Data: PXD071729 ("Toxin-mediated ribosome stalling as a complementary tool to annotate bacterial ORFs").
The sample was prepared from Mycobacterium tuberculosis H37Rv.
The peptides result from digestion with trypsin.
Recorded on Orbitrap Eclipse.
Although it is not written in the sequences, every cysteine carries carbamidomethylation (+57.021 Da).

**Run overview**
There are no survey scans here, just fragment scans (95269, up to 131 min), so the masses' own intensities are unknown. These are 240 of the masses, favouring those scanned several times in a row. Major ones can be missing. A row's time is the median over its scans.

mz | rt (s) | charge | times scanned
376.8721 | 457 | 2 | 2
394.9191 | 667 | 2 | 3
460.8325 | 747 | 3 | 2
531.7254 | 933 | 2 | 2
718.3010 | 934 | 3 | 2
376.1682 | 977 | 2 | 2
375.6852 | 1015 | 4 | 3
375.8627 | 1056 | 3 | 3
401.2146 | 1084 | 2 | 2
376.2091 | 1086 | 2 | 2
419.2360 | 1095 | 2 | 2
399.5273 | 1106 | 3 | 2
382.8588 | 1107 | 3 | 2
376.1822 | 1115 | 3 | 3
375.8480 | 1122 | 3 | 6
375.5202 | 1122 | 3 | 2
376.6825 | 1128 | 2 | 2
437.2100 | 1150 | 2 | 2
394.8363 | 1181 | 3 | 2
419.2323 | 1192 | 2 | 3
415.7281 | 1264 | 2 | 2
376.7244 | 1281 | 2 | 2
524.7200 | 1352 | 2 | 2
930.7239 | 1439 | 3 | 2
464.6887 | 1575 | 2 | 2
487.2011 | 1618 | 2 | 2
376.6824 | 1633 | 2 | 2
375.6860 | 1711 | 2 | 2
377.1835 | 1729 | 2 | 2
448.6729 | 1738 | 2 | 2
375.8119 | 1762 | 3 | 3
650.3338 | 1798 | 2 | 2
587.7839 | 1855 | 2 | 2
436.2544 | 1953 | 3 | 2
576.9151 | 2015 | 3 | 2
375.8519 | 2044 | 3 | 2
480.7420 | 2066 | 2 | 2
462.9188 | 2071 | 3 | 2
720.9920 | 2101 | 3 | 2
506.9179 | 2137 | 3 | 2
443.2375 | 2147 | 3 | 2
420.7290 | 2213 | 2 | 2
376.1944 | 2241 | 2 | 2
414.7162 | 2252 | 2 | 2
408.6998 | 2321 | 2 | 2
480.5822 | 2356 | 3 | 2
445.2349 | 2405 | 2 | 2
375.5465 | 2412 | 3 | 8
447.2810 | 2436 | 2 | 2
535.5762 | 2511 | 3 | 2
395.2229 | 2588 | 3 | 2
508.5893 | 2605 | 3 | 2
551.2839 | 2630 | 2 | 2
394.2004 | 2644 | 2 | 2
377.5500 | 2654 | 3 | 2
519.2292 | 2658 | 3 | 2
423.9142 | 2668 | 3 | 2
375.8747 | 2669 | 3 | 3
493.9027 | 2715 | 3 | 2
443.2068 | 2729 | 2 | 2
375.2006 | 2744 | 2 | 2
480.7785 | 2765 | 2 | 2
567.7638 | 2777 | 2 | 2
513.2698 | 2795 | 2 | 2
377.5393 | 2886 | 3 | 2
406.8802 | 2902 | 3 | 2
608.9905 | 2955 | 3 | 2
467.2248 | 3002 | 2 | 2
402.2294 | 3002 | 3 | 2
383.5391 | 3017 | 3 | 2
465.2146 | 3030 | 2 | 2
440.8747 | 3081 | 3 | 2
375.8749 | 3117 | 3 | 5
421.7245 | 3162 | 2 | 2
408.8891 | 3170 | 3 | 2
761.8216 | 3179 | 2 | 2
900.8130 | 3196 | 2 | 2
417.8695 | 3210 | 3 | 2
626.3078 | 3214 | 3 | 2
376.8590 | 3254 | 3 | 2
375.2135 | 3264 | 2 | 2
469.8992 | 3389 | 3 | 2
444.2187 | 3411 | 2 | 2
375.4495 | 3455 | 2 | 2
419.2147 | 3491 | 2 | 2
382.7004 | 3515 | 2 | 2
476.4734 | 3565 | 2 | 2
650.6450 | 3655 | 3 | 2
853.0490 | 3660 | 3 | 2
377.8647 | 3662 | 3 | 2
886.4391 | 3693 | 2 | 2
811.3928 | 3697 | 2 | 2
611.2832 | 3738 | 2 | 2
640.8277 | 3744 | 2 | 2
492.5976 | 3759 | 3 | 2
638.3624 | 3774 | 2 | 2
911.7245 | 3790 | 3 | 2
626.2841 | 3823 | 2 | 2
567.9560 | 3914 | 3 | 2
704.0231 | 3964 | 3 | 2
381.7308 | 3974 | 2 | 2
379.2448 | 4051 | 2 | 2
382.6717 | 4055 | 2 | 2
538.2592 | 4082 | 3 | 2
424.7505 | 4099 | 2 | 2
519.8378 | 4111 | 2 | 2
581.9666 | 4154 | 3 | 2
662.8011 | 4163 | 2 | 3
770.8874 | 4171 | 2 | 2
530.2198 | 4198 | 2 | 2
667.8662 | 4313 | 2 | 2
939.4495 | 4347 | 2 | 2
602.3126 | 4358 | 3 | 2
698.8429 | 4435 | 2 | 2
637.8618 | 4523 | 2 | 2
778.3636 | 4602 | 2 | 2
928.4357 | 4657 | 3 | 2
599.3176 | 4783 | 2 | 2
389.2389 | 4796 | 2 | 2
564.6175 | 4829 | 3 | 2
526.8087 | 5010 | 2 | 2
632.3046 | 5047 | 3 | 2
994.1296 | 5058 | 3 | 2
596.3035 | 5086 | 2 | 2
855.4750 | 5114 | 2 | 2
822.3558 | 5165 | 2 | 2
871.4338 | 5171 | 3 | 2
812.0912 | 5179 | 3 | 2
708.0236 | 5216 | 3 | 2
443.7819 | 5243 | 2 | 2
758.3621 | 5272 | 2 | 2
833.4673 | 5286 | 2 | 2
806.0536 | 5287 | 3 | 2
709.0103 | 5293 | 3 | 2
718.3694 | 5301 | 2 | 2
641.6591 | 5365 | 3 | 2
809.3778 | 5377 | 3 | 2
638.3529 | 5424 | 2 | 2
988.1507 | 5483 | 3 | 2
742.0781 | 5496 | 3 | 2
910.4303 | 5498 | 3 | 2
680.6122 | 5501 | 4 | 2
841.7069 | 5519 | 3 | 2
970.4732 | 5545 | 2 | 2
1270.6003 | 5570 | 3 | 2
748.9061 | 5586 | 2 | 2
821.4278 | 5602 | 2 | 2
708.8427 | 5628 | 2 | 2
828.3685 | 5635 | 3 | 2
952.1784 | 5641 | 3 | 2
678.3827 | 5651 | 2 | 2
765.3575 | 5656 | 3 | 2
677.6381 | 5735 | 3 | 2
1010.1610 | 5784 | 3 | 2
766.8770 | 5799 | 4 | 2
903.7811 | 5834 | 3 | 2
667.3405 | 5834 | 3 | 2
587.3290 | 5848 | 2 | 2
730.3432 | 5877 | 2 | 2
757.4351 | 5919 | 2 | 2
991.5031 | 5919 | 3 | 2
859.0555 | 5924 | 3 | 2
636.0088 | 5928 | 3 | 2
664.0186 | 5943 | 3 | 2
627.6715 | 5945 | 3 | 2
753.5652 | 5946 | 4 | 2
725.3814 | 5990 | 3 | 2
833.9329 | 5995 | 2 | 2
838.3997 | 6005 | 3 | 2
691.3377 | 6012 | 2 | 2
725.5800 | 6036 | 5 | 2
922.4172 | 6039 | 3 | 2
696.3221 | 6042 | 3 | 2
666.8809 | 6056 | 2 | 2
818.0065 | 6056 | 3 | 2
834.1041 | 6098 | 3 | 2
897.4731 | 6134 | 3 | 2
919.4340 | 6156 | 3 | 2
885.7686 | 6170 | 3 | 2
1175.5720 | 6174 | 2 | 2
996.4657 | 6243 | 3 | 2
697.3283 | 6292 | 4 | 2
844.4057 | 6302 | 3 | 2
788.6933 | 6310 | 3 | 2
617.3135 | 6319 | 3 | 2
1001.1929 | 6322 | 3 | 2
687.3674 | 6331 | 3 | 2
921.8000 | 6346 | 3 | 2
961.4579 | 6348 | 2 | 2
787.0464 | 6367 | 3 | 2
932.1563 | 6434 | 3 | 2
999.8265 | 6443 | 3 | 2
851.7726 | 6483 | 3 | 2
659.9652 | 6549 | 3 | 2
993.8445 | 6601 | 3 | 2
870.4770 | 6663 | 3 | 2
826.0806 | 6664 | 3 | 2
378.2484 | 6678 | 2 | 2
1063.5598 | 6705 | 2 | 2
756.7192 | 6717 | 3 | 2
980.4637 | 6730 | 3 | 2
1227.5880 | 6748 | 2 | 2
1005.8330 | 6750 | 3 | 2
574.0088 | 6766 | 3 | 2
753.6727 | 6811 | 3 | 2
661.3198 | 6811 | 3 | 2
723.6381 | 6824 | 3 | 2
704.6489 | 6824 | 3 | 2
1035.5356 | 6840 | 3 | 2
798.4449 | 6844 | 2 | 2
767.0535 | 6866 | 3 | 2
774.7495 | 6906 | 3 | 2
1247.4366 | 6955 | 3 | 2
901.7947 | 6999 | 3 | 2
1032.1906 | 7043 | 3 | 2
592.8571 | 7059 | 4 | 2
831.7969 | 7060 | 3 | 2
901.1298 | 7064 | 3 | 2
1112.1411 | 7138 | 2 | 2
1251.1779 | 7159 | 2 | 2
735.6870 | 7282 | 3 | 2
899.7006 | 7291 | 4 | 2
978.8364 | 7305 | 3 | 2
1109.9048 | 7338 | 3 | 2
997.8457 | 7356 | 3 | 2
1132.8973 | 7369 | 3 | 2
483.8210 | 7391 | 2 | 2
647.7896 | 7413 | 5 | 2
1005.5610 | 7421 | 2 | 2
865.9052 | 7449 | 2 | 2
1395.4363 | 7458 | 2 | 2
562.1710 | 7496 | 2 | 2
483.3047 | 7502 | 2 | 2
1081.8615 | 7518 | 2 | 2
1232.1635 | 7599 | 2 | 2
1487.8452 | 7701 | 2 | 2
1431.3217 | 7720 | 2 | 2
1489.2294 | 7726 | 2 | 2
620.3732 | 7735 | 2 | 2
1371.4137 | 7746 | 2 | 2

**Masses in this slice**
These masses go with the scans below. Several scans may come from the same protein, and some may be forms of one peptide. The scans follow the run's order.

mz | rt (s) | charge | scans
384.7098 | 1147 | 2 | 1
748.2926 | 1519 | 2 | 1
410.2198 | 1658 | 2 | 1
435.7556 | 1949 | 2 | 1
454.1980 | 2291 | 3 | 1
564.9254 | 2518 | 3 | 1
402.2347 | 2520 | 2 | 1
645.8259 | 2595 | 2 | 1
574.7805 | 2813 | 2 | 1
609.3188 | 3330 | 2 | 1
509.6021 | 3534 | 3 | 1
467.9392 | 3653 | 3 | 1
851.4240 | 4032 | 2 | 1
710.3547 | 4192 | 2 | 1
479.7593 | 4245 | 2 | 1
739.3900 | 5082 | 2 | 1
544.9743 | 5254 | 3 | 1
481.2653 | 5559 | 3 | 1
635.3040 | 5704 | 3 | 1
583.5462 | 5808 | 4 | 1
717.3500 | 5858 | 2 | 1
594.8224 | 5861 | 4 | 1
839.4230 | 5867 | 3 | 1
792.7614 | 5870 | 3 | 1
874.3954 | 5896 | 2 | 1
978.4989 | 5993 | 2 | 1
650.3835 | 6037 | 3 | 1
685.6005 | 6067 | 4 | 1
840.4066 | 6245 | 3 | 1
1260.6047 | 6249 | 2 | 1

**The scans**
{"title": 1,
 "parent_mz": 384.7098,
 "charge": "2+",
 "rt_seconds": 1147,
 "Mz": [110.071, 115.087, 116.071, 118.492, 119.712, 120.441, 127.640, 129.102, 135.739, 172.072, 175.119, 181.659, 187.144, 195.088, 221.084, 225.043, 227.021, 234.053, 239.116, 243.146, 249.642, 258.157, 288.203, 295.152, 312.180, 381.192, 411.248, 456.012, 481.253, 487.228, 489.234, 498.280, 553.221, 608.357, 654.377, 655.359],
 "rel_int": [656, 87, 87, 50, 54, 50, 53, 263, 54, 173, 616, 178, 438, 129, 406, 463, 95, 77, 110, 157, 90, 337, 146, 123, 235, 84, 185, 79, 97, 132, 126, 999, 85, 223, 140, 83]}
Matched peaks: 175.119: y1, 312.180: y2, 411.248: y3, 498.280: y4, 249.642: y4++, 654.377: y6, 172.072: b3, 295.152: y2-NH3, 481.253: y4-NH3, 110.071: imm(H)
Peptide matches:
- GGGVSVHR (99%)

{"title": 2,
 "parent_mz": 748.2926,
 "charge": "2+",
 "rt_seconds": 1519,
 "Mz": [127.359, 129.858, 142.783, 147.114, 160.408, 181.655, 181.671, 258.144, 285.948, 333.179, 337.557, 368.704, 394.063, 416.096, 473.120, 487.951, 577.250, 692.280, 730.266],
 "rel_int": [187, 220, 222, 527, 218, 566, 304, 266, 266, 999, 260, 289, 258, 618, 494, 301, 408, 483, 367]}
Matched peaks: nothing assigned
Peptide matches: unassigned

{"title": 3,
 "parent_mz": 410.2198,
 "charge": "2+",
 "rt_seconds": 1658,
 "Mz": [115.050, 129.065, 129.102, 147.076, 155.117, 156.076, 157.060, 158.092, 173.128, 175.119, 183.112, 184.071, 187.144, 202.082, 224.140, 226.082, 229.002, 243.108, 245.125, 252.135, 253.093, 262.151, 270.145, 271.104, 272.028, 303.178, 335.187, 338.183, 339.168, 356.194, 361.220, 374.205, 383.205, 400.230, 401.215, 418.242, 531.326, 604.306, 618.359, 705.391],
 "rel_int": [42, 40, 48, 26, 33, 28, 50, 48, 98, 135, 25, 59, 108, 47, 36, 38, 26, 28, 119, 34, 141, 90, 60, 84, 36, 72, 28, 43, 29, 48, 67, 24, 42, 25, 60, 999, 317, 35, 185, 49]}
Matched peaks: 175.119: y1, 262.151: y2, 361.220: y3, 418.242: y4, 531.326: y5, 618.359: y6, 705.391: y7, 115.050: b2, 202.082: b3, 158.092: y1-NH3, 245.125: y2-NH3, 400.230: y4-H2O, 184.071: b3-H2O, 271.104: b4-H2O, 401.215: precursor-H2O++
Peptide matches:
- GGSSIGVSR (99%)

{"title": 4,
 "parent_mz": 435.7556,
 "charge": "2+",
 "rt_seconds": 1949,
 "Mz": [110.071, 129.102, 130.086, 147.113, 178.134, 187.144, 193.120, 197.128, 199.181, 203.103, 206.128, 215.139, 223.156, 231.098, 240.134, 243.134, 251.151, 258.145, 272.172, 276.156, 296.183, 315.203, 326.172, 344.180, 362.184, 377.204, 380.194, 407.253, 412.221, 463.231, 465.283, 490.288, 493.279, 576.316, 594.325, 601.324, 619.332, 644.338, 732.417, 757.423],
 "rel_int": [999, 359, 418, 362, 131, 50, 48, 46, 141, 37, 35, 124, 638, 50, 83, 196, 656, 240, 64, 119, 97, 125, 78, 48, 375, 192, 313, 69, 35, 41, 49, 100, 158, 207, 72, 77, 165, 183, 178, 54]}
Matched peaks: 147.113: y1, 315.203: y3, 644.338: y6, 757.423: y7, 129.102: y1-H2O, 130.086: y1-NH3, 412.221: y4-NH3, 199.181: a2
Peptide matches:
- LLTNNPAK (99%)
Apparently also in the isolation window: HLELTEK [z=2] - 251.151: b2, 276.156: y2, 377.204: y3, 380.194: b3, 490.288: y4, 493.279: b4, 594.325: b5, 619.332: y5, 732.417: y6

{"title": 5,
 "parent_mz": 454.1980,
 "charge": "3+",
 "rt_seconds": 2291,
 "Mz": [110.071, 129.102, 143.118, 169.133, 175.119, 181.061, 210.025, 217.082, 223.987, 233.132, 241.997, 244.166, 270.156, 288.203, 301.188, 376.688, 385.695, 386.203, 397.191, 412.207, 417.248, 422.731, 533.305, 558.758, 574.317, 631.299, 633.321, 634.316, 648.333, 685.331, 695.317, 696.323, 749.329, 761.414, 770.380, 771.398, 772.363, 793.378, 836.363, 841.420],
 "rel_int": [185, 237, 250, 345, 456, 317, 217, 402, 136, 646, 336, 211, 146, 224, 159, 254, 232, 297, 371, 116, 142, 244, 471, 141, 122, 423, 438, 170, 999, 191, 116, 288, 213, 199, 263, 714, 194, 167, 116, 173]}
Matched peaks: 175.119: y1, 288.203: y2, 417.248: y3, 633.321: y5, 770.380: y6, 385.695: y6++, 841.420: y7, 558.758: y10++, 376.688: y6-H2O++, 412.207: y7-H2O++, 217.082: a2, 110.071: imm(H)
Peptide matches:
- DEGSMAHTDELR (99%)

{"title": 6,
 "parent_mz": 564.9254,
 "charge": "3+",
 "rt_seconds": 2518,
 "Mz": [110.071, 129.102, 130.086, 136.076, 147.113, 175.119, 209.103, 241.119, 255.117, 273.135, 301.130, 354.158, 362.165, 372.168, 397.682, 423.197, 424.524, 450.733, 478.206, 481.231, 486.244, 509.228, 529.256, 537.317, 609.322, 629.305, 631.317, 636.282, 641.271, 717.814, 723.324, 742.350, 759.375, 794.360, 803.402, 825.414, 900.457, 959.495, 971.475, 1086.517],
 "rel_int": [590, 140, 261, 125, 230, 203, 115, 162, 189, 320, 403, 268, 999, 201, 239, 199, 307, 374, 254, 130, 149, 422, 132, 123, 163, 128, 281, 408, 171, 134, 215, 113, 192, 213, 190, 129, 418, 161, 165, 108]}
Matched peaks: 175.119: y1, 631.317: y5, 759.375: y6, 959.495: y8, 742.350: y6-NH3
Peptide matches:
- TDCTNAASLQQQAER (90%)
Apparently also in the isolation window: HYAHVDAPGHADYIK [z=3] - 147.113: y1, 301.130: b2, 372.168: b3, 509.228: b4, 609.322: y5, 723.324: b6, 794.360: b7, 803.402: y7, 900.457: y8, 1086.517: y10

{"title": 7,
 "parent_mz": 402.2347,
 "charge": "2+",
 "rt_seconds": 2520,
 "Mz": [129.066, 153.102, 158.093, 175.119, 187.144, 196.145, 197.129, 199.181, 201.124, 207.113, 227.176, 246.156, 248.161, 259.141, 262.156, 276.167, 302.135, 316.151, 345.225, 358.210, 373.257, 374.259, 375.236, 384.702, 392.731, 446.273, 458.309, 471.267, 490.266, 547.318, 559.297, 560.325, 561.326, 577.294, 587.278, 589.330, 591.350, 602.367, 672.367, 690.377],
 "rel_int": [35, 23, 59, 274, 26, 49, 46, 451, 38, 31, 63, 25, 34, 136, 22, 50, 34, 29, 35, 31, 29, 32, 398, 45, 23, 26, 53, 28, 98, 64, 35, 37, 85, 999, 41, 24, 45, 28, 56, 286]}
Matched peaks: 175.119: y1, 276.167: y2, 375.236: y3, 490.266: y4, 577.294: y5, 690.377: y6, 227.176: b2, 158.093: y1-NH3, 259.141: y2-NH3, 358.210: y3-NH3, 672.367: y6-H2O, 199.181: a2, 201.124: int(LS), 302.135: int(SDV), 316.151: int(LSD)
Peptide matches:
- LLSDVTR (99%)

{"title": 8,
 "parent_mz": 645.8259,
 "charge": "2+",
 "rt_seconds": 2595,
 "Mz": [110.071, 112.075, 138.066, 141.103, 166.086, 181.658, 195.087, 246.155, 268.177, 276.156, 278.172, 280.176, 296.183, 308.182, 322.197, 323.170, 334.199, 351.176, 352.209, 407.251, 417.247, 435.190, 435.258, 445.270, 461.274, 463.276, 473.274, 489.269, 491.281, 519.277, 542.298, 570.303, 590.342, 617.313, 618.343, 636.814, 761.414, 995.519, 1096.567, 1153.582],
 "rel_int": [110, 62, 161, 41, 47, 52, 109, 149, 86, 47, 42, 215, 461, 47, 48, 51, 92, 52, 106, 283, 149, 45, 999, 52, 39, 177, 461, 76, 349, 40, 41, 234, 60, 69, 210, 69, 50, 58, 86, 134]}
Matched peaks: 246.155: y2, 761.414: y7, 995.519: y9, 1096.567: y10, 1153.582: y11, 195.087: b2, 636.814: precursor-H2O++, 110.071: imm(H)
Peptide matches:
- HGTAYTVTVDAR (90%)

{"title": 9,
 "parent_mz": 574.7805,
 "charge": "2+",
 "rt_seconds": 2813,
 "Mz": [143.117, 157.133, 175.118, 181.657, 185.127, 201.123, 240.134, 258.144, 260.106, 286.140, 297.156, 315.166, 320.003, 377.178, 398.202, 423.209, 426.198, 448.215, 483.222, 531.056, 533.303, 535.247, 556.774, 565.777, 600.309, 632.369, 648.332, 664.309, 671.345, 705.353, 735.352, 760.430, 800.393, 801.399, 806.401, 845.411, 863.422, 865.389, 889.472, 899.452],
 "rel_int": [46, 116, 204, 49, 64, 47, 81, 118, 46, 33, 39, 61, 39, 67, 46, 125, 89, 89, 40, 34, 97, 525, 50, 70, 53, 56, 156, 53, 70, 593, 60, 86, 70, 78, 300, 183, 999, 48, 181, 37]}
Matched peaks: 175.118: y1, 377.178: y3, 448.215: y4, 535.247: y5, 648.332: y6, 705.353: y7, 806.401: y8, 863.422: y9, 286.140: b3, 845.411: y9-H2O, 423.209: y9-H2O++, 426.198: b5-H2O, 483.222: b6-H2O, 258.144: a3, 565.777: precursor-H2O++, 201.123: int(IS)
Peptide matches:
- N[+0.9840]GIGTGISASDR (98%)

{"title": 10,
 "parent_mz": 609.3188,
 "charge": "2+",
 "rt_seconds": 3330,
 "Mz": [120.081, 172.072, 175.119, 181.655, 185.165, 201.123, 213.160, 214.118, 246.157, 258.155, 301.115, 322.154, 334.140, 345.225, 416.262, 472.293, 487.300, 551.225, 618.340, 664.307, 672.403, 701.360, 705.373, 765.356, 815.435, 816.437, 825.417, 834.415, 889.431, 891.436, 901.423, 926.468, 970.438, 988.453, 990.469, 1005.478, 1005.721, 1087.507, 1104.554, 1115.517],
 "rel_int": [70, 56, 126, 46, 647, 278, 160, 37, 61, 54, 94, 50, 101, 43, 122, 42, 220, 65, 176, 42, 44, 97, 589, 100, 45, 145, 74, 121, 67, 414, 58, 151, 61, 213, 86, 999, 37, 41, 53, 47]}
Matched peaks: 175.119: y1, 246.157: y2, 345.225: y3, 416.262: y4, 487.300: y5, 618.340: y6, 705.373: y7, 834.415: y8, 891.436: y9, 1005.478: y10, 1104.554: y11, 213.160: b2, 988.453: y10-NH3, 185.165: a2, 172.072: int(NG), 214.118: int(VN), 301.115: int(NGE)
Peptide matches:
- LVNGESMAAVAR (99%)

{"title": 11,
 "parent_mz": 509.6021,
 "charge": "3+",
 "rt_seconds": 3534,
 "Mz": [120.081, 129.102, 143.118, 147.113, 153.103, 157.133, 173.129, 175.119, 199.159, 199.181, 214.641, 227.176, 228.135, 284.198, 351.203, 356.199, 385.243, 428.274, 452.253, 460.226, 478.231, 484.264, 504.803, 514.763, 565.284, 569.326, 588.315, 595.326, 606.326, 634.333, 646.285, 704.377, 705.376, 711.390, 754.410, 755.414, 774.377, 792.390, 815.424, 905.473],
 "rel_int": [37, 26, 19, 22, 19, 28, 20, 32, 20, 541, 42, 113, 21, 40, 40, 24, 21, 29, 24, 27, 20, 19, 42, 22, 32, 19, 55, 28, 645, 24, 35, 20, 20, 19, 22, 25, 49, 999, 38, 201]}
Matched peaks: 175.119: y1, 428.274: y3, 214.641: y3++, 711.390: y6, 356.199: y6++, 504.803: y9++, 569.326: y10++
Peptide matches:
- SGSGTELALPADPRR (90%)
Apparently also in the isolation window: IIGEPGTGFK [z=2] - 147.113: y1, 227.176: b2, 284.198: b3, 351.203: y3, 452.253: y4, 606.326: y6, 792.390: y8, 905.473: y9

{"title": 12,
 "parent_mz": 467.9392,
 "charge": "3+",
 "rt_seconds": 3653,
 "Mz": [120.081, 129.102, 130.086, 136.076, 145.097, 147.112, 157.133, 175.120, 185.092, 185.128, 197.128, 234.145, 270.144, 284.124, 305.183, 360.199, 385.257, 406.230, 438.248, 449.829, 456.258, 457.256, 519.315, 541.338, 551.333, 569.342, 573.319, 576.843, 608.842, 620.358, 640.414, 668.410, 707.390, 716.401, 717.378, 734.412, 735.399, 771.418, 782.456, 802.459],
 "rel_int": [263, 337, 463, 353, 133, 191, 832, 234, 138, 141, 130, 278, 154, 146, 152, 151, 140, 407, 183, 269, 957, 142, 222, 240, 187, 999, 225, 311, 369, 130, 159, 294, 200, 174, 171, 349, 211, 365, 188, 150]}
Matched peaks: 147.112: y1, 234.145: y2, 305.183: y3, 406.230: y4, 519.315: y5, 620.358: y6, 734.412: y7, 456.258: b4, 569.342: b5, 668.410: b6, 782.456: b7, 129.102: y1-H2O, 130.086: y1-NH3, 716.401: y7-H2O, 717.378: y7-NH3, 120.081: b2-NH3++, 438.248: b4-H2O, 551.333: b5-H2O, 640.414: a6
Peptide matches:
- VRAEIVNTLTASK (99%)

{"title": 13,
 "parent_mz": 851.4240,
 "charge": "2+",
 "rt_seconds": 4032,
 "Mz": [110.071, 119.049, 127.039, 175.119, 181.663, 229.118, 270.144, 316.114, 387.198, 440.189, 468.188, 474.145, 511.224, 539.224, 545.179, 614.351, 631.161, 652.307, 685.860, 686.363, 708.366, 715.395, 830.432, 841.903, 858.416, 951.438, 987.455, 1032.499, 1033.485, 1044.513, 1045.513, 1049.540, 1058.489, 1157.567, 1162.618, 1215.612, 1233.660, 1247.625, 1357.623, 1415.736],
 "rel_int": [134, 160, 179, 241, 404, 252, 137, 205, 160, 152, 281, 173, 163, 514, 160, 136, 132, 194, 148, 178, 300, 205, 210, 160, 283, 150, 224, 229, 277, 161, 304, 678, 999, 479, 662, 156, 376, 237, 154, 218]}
Matched peaks: 175.119: y1, 1049.540: y10, 1162.618: y11, 1233.660: y12, 685.860: y13++, 468.188: b4, 539.224: b5, 652.307: b6, 1032.499: y10-NH3, 440.189: a4, 511.224: a5, 841.903: precursor-H2O++, 110.071: imm(H), 686.363: y13++ isotope
Peptide matches:
- SNEHAISCVSAGSILR selected as M+1 (90%)

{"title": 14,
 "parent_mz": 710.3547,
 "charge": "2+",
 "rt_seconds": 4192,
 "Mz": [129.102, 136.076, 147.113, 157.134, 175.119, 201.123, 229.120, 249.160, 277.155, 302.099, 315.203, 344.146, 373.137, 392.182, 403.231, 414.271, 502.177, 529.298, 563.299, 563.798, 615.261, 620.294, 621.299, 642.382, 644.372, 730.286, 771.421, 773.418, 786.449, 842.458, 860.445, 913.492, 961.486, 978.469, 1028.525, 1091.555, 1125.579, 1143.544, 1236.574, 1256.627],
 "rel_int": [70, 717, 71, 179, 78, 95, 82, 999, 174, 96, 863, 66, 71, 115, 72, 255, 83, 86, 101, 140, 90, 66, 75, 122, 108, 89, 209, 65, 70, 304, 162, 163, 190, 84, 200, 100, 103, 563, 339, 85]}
Matched peaks: 147.113: y1, 315.203: y3, 414.271: y4, 529.298: y5, 642.382: y6, 771.421: y7, 842.458: y8, 913.492: y9, 1028.525: y10, 1143.544: y11, 1256.627: y12, 277.155: b2, 392.182: b3, 129.102: y1-H2O, 201.123: y2-NH3, 249.160: a2, 229.120: int(LD), 302.099: int(DDA), 344.146: int(LDD), 373.137: int(DDAA), 136.076: imm(Y)
Peptide matches:
- YLDDAAELDVPAK (99%)

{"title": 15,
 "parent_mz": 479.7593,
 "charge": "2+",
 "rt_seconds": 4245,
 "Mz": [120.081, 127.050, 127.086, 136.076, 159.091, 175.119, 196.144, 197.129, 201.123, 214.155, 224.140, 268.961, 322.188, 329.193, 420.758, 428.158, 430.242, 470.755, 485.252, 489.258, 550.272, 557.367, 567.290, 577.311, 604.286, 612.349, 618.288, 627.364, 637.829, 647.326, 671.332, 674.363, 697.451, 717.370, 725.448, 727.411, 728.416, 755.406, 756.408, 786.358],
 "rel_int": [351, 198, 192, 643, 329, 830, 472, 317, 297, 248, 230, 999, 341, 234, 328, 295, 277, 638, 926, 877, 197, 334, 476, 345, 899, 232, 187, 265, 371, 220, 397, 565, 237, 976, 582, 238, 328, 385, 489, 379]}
Matched peaks: 175.119: y1, 489.258: y3, 604.286: y4, 717.370: y5, 224.140: b2-H2O, 214.155: a2, 470.755: precursor-H2O++, 159.091: imm(W)
Peptide matches:
- QLLDWQR (99%)

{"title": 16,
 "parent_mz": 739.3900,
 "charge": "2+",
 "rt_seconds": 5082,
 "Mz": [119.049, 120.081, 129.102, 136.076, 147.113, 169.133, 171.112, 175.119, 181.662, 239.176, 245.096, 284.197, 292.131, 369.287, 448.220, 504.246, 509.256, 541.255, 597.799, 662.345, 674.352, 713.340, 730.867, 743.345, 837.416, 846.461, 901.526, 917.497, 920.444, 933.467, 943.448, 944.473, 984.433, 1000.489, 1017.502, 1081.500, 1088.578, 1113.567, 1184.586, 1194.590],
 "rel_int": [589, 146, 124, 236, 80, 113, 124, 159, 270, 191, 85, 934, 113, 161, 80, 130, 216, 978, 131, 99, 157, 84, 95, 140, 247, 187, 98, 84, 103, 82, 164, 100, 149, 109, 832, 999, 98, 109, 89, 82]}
Matched peaks: 147.113: y1, 504.246: y4, 674.352: y6, 837.416: y7, 984.433: y8, 1081.500: y9, 541.255: y9++, 1194.590: y10, 597.799: y10++, 171.112: b2, 284.197: b3, 1088.578: b10, 129.102: y1-H2O, 1017.502: y9-CH4SO, 509.256: y9-CH4SO++, 730.867: precursor-NH3++, 245.096: int(PM[+15.9949]), 448.220: int(YAVN), 136.076: imm(Y)
Peptide matches:
- LGLLPM[+15.9949]YAVNQDK (99%)

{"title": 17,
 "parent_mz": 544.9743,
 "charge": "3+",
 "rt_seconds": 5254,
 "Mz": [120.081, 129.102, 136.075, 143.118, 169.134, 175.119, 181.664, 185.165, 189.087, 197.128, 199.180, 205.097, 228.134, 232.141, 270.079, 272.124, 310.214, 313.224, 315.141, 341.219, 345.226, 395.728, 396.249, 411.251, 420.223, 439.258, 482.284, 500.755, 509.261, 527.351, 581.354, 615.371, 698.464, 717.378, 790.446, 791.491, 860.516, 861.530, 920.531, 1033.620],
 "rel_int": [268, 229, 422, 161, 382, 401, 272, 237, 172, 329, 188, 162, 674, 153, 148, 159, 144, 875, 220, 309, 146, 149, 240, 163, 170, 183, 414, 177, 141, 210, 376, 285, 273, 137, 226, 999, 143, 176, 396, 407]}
Matched peaks: 175.119: y1, 411.251: y3, 482.284: y4, 581.354: y5, 791.491: y7, 396.249: y7++, 920.531: y8, 1033.620: y9, 615.371: y11++, 189.087: b2, 272.124: b3-H2O, 310.214: int(PVL), 439.258: int(PVLE)
Peptide matches:
- STTNPVLEPLVAVHR (99%)

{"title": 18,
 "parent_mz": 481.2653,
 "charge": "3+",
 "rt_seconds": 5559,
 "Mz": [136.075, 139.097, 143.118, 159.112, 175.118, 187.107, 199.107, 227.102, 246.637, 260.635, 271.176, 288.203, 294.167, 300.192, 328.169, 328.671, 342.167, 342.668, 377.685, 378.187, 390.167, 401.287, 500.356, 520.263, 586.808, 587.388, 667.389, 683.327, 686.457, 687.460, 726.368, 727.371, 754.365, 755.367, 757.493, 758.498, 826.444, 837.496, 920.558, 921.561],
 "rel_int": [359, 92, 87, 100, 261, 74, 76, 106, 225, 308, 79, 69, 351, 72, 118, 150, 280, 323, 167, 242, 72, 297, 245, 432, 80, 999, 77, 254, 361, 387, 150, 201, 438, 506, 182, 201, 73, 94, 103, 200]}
Matched peaks: 175.118: y1, 667.389: y5, 837.496: y7, 586.808: y10++, 136.075: imm(Y)
Peptide matches:
- VGLDGYGLHIIER (90%)
Apparently also in the isolation window: RHPEYAVSVLLR [z=3] - 288.203: y2, 294.167: b2, 401.287: y3, 500.356: y4, 520.263: b4, 587.388: y5, 683.327: b5, 686.457: y6, 754.365: b6, 757.493: y7, 920.558: y8

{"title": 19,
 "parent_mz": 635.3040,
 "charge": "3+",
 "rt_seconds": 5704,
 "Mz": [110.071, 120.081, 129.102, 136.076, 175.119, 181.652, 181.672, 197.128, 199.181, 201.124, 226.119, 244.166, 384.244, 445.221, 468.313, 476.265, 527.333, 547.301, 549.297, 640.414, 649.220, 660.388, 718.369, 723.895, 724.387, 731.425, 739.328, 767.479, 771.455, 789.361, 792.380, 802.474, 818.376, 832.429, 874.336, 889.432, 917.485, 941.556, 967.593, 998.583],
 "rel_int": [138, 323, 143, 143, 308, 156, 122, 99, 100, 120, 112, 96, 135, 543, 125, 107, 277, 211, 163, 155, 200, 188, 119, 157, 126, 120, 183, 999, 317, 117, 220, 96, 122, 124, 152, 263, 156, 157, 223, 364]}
Matched peaks: 175.119: y1, 476.265: y4, 547.301: y5, 660.388: y6, 731.425: y7, 802.474: y8, 917.485: y9, 649.220: b5, 874.336: b7
Peptide matches:
- RCDCGPQLDAALAMVAR (99%)
Apparently also in the isolation window: ATVGGLMLPVGVR [z=2] - 527.333: y5, 640.414: y6, 771.455: y7, 941.556: y9, 998.583: y10

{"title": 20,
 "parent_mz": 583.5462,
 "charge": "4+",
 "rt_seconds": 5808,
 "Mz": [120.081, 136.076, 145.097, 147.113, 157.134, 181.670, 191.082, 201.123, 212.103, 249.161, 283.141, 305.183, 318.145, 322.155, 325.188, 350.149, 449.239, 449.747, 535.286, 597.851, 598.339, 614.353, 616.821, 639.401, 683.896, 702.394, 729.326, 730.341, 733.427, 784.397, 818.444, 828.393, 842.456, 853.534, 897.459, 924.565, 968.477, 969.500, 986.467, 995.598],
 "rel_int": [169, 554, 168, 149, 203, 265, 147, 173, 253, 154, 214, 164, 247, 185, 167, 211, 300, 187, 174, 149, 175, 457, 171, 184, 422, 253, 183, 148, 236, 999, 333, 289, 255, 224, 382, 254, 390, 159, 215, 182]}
Matched peaks: 147.113: y1, 305.183: y3, 598.339: y6, 784.397: y8, 449.239: y9++, 535.286: y11++, 616.821: y12++, 729.326: b6, 828.393: b7, 986.467: b9, 201.123: y2-NH3, 136.076: imm(Y)
Peptide matches:
- ELHYADVSALYTAIGEGHVSAK (90%)
Apparently also in the isolation window: NPAVTAQAAATLHLLTR [z=3] - 212.103: b2, 283.141: b3, 639.401: y5, 853.534: y7, 924.565: y8, 995.598: y9

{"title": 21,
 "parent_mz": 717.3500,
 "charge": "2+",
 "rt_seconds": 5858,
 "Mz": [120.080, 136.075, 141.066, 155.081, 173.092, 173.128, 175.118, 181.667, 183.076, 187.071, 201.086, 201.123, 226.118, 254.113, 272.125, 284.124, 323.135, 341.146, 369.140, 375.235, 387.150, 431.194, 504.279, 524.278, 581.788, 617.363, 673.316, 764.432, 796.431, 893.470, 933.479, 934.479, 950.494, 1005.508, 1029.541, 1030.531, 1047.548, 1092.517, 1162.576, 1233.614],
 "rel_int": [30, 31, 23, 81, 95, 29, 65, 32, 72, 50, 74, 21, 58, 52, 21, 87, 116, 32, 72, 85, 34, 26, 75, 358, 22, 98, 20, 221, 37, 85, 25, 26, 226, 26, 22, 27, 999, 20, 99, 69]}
Matched peaks: 175.118: y1, 375.235: y3, 504.279: y4, 617.363: y5, 764.432: y6, 893.470: y7, 950.494: y8, 1047.548: y9, 524.278: y9++, 1162.576: y10, 581.788: y10++, 1233.614: y11, 201.086: b2, 272.125: b3, 387.150: b4, 1029.541: y9-H2O, 1030.531: y9-NH3, 183.076: b2-H2O, 254.113: b3-H2O, 369.140: b4-H2O, 173.092: a2, 155.081: int(PG), 173.128: int(SL-CO), 187.071: int(AD), 201.123: int(SL), 284.124: int(ADP), 341.146: int(ADPG), 431.194: int(PGEF), 673.316: int(PGEFLE), 120.080: imm(F)
Peptide matches:
- EAADPGEFLESLR (99%)

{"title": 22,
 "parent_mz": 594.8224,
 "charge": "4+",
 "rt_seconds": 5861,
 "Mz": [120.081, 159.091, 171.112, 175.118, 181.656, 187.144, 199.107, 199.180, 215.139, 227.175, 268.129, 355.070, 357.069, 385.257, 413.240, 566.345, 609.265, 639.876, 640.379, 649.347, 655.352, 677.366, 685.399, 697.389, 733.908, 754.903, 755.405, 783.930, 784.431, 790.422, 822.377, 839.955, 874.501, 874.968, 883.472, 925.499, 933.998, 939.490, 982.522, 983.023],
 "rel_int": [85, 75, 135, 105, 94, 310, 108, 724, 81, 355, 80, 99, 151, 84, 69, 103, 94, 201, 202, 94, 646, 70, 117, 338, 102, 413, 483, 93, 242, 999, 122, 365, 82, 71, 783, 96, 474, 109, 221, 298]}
Matched peaks: 175.118: y1, 385.257: y3, 566.345: y10++, 639.876: y11++, 697.389: y12++, 754.903: y13++, 790.422: y14++, 839.955: y15++, 883.472: y16++, 933.998: y17++, 982.522: y18++, 655.352: y18+++, 227.175: b2, 413.240: b4, 199.180: a2, 171.112: int(VA), 199.107: int(PT), 120.081: imm(F), 640.379: y11++ isotope, 755.405: y13++ isotope, 983.023: y18++ isotope
Peptide matches:
- LLADPTSVADDFTRPGHVVPLR (99%)

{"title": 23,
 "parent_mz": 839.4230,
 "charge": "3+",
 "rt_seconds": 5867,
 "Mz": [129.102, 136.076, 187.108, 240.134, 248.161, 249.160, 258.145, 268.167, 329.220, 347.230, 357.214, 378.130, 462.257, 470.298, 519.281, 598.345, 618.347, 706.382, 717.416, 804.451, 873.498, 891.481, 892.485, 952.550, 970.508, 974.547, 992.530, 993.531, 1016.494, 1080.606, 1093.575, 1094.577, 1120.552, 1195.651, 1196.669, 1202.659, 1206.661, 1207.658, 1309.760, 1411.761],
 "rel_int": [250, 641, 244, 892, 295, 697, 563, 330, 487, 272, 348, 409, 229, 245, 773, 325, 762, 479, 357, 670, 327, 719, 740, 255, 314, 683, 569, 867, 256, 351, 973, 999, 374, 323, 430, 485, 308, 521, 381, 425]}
Matched peaks: 1016.494: y9, 1411.761: y13, 706.382: y13++, 1120.552: y21++, 249.160: a2, 136.076: imm(Y)
Peptide matches:
- YLDDAAELDVPAKVDDQVAEAIR (60%)
Apparently also in the isolation window: VSAVLQDSKPVAILTTSSVVGDVTK [z=3] - 187.108: b2, 248.161: y2, 258.145: b3, 347.230: y3, 357.214: b4, 462.257: y4, 470.298: b5, 519.281: y5, 618.347: y6, 717.416: y7, 804.451: y8, 891.481: y9, 992.530: y10, 1093.575: y11, 1206.661: y12

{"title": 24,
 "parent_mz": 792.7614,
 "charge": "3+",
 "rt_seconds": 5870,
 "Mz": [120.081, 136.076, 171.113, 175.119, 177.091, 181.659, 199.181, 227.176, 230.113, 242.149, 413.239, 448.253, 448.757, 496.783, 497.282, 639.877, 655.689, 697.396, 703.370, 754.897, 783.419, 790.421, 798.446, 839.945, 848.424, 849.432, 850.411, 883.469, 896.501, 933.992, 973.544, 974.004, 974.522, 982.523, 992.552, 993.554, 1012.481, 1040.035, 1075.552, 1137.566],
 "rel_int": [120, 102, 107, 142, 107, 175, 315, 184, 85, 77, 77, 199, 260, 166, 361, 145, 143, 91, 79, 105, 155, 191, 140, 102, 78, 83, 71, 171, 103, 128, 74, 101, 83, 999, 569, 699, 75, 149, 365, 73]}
Same neutral mass as scan 22, at another charge and at about the same time. The peaks in common include that scan's y11++, y12++, y13++, y14++, y15++, y16++, y17++ and y18++.
Matched peaks: 175.119: y1, 639.877: y11++, 697.396: y12++, 754.897: y13++, 790.421: y14++, 839.945: y15++, 883.469: y16++, 933.992: y17++, 982.523: y18++, 1040.035: y19++, 1075.552: y20++, 227.176: b2, 413.239: b4, 974.004: y18-NH3++, 199.181: a2, 171.113: int(VA), 120.081: imm(F)
Peptide matches:
- LLADPTSVADDFTRPGHVVPLR (99%)

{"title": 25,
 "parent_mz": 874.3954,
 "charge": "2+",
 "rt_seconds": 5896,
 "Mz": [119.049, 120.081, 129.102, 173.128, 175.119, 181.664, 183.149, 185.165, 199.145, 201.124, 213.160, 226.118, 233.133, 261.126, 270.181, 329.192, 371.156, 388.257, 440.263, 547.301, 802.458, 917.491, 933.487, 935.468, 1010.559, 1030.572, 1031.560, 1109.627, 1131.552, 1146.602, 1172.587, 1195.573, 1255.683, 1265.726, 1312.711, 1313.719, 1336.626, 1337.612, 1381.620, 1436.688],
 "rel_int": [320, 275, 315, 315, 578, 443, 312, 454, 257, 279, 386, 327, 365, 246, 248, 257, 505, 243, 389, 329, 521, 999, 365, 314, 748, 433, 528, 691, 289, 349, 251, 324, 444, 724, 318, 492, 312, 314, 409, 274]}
Against scan 19, this peptide measures about 156.11 Da lighter. The peaks in common include scan 19's y1, y5, y8 and y9.
Matched peaks: 175.119: y1, 547.301: y5, 802.458: y8, 917.491: y9, 1030.572: y10, 1255.683: y12, 1312.711: y13, 1313.719: y13 isotope
Peptide matches:
- CDCGPQLDAALAMVAR (90%)

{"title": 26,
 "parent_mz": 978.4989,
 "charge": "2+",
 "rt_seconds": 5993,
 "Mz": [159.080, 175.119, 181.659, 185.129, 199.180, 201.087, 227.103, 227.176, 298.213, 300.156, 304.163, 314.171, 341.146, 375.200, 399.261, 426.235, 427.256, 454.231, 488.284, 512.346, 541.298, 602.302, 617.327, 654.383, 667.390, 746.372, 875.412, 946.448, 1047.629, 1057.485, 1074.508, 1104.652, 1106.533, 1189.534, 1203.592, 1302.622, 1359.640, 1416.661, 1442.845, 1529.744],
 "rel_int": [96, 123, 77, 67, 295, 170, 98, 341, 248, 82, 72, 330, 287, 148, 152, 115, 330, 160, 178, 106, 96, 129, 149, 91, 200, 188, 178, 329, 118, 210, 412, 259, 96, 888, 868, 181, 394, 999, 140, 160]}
Matched peaks: 175.119: y1, 304.163: y2, 375.200: y3, 488.284: y4, 617.327: y5, 746.372: y6, 875.412: y7, 946.448: y8, 1074.508: y9, 1189.534: y10, 1302.622: y11, 1359.640: y12, 1416.661: y13, 1529.744: y14, 227.176: b2, 298.213: b3, 427.256: b4, 654.383: b7, 1057.485: y9-NH3, 199.180: a2, 399.261: a4, 201.087: int(AE), 314.171: int(LAE)
Peptide matches:
- LLAELGGIDQAEEELAER (99%)
Apparently also in the isolation window: AIDLTPAAVGPAVIPPANLR [z=2] - 185.129: b2, 300.156: b3, 667.390: y6, 1047.629: y10, 1104.652: y11, 1442.845: y15

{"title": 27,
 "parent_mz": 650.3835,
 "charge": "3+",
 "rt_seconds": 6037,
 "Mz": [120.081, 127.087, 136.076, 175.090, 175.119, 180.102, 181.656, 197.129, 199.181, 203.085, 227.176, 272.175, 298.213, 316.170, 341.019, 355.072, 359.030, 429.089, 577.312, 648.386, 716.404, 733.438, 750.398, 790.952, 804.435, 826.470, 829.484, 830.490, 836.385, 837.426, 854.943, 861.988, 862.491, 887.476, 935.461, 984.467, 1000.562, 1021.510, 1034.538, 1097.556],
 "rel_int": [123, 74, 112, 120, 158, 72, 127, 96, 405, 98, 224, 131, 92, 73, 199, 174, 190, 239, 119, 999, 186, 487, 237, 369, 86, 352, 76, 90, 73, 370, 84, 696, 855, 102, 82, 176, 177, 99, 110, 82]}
Matched peaks: 175.119: y1, 272.175: y2, 648.386: y12++, 733.438: y14++, 826.470: y16++, 861.988: y17++, 227.176: b2, 298.213: b3, 830.490: b17-H2O++, 199.181: a2, 197.129: int(PV), 136.076: imm(Y), 862.491: y17++ isotope
Peptide matches:
- LLAADGLPVGAYAVLRPPR (90%)

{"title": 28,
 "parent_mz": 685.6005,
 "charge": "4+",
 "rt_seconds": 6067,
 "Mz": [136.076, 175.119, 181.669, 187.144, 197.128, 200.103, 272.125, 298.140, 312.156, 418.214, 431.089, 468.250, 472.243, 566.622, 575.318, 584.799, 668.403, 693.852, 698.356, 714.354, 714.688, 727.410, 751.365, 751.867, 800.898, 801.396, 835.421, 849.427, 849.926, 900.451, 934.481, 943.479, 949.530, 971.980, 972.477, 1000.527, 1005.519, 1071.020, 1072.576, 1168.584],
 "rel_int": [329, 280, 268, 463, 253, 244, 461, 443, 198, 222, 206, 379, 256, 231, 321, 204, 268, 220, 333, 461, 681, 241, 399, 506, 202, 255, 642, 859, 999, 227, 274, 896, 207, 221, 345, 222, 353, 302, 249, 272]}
Matched peaks: 175.119: y1, 698.356: y6, 835.421: y7, 418.214: y7++, 934.481: y8, 1005.519: y9, 1168.584: y10, 584.799: y10++, 693.852: y12++, 751.365: y13++, 800.898: y14++, 849.427: y15++, 566.622: y15+++, 971.980: y18++, 1071.020: y20++, 714.354: y20+++, 272.125: b3, 468.250: b5-H2O, 197.128: int(PV), 312.156: int(PVD), 136.076: imm(Y), 714.688: y20+++ isotope, 751.867: y13++ isotope, 801.396: y14++ isotope, 849.926: y15++ isotope, 972.477: y18++ isotope
Peptide matches:
- GDVITLPTGSTPVDFAYAVHTEVGHR (99%)

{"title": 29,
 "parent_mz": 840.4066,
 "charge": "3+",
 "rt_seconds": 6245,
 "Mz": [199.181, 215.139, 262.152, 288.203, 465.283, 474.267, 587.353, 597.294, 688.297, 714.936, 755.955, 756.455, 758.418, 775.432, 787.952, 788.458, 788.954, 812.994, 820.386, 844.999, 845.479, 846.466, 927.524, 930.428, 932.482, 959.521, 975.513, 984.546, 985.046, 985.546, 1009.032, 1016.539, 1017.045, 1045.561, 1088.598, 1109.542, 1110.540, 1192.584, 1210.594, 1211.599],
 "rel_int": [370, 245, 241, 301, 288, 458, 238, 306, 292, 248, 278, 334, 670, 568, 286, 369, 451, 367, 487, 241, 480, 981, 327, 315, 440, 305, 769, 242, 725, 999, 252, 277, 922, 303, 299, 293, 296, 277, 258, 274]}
Matched peaks: 288.203: y2, 474.267: y4, 587.353: y5, 775.432: y7, 846.466: y8, 975.513: y9, 1088.598: y10, 688.297: b6, 930.428: b8, 215.139: a2
Peptide matches:
- ELECGVLEMPDGTLEASTLGEIR (90%)

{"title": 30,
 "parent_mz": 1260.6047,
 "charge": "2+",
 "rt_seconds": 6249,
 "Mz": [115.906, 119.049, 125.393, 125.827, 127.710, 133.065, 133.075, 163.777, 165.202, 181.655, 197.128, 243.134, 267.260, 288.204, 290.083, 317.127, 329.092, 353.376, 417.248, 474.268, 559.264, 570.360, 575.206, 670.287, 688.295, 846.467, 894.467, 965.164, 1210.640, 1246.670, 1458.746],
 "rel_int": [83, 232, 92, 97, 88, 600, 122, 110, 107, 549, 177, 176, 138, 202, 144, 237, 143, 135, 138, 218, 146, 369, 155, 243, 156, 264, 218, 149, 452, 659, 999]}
Matched peaks: 288.204: y2, 417.248: y3, 474.268: y4, 846.467: y8, 1246.670: y12, 1458.746: y14, 243.134: b2, 688.295: b6, 670.287: b6-H2O, 290.083: int(EC), 317.127: int(CGV)
Peptide matches:
- ELECGVLEMPDGTLEASTLGEIR selected as M+1 (90%)

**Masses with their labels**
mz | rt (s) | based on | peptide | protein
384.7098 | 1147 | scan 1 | GGGVSVHR | relA
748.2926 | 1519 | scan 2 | unknown | -
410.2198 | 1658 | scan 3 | GGSSIGVSR | ddl
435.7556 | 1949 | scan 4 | LLTNNPAK | ribBA
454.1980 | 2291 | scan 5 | DEGSMAHTDELR | ribBA
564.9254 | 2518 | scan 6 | TDCTNAASLQQQAER | relA
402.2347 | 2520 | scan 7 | LLSDVTR | relA
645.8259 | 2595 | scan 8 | HGTAYTVTVDAR | ribBA
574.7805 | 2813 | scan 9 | N[+0.9840]GIGTGISASDR | ribBA
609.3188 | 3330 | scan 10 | LVNGESMAAVAR | relA
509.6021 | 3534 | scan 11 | SGSGTELALPADPRR | ddl
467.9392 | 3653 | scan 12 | VRAEIVNTLTASK | relA
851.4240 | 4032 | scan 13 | SNEHAISCVSAGSILR selected as M+1 | ddl
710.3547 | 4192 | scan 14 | YLDDAAELDVPAK | ddl
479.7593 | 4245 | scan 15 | QLLDWQR | relA
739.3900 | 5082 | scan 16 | LGLLPM[+15.9949]YAVNQDK | ribBA
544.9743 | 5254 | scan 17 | STTNPVLEPLVAVHR | relA
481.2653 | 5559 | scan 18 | VGLDGYGLHIIER | ribBA
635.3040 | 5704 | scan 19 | RCDCGPQLDAALAMVAR | ribBA
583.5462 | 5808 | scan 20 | ELHYADVSALYTAIGEGHVSAK | relA
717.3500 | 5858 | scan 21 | EAADPGEFLESLR | relA
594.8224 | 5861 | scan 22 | LLADPTSVADDFTRPGHVVPLR | ribBA
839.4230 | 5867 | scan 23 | YLDDAAELDVPAKVDDQVAEAIR (uncertain) | ddl, if the peptide is right
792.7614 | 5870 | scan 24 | LLADPTSVADDFTRPGHVVPLR | ribBA
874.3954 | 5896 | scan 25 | CDCGPQLDAALAMVAR | ribBA
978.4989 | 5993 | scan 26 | LLAELGGIDQAEEELAER | relA
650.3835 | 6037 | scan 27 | LLAADGLPVGAYAVLRPPR | ddl
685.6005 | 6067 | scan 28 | GDVITLPTGSTPVDFAYAVHTEVGHR | relA
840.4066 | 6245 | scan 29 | ELECGVLEMPDGTLEASTLGEIR | ddl
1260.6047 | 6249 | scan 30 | ELECGVLEMPDGTLEASTLGEIR selected as M+1 | ddl

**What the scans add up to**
- Scans 1, 6, 7, 10, 12, 15, 17, 20, 21, 26 and 28: 11 peptides of Bifunctional (p)ppGpp synthase/hydrolase RelA (relA, P9WHG9). These scans cover residues 6-20, 222-234, 373-392, 407-432, 518-551, 557-574, 623-645 and 673-679 of its 738 residues.
- Scans 3, 11, 13, 14, 27, 29 and 30: 6 peptides of D-alanine--D-alanine ligase (ddl, P9WP31). These scans cover residues 21-36, 78-92, 158-176, 198-206, 237-259 and 277-289 of its 373 residues. Scan 23 may belong here too.
- Scans 4, 5, 8, 9, 16, 18, 19, 22, 24 and 25: 9 peptides of Riboflavin biosynthesis protein RibBA (ribBA, P9WHF1). These scans cover residues 69-105, 111-132, 171-182, 274-290, 358-365 and 367-379 of its 425 residues.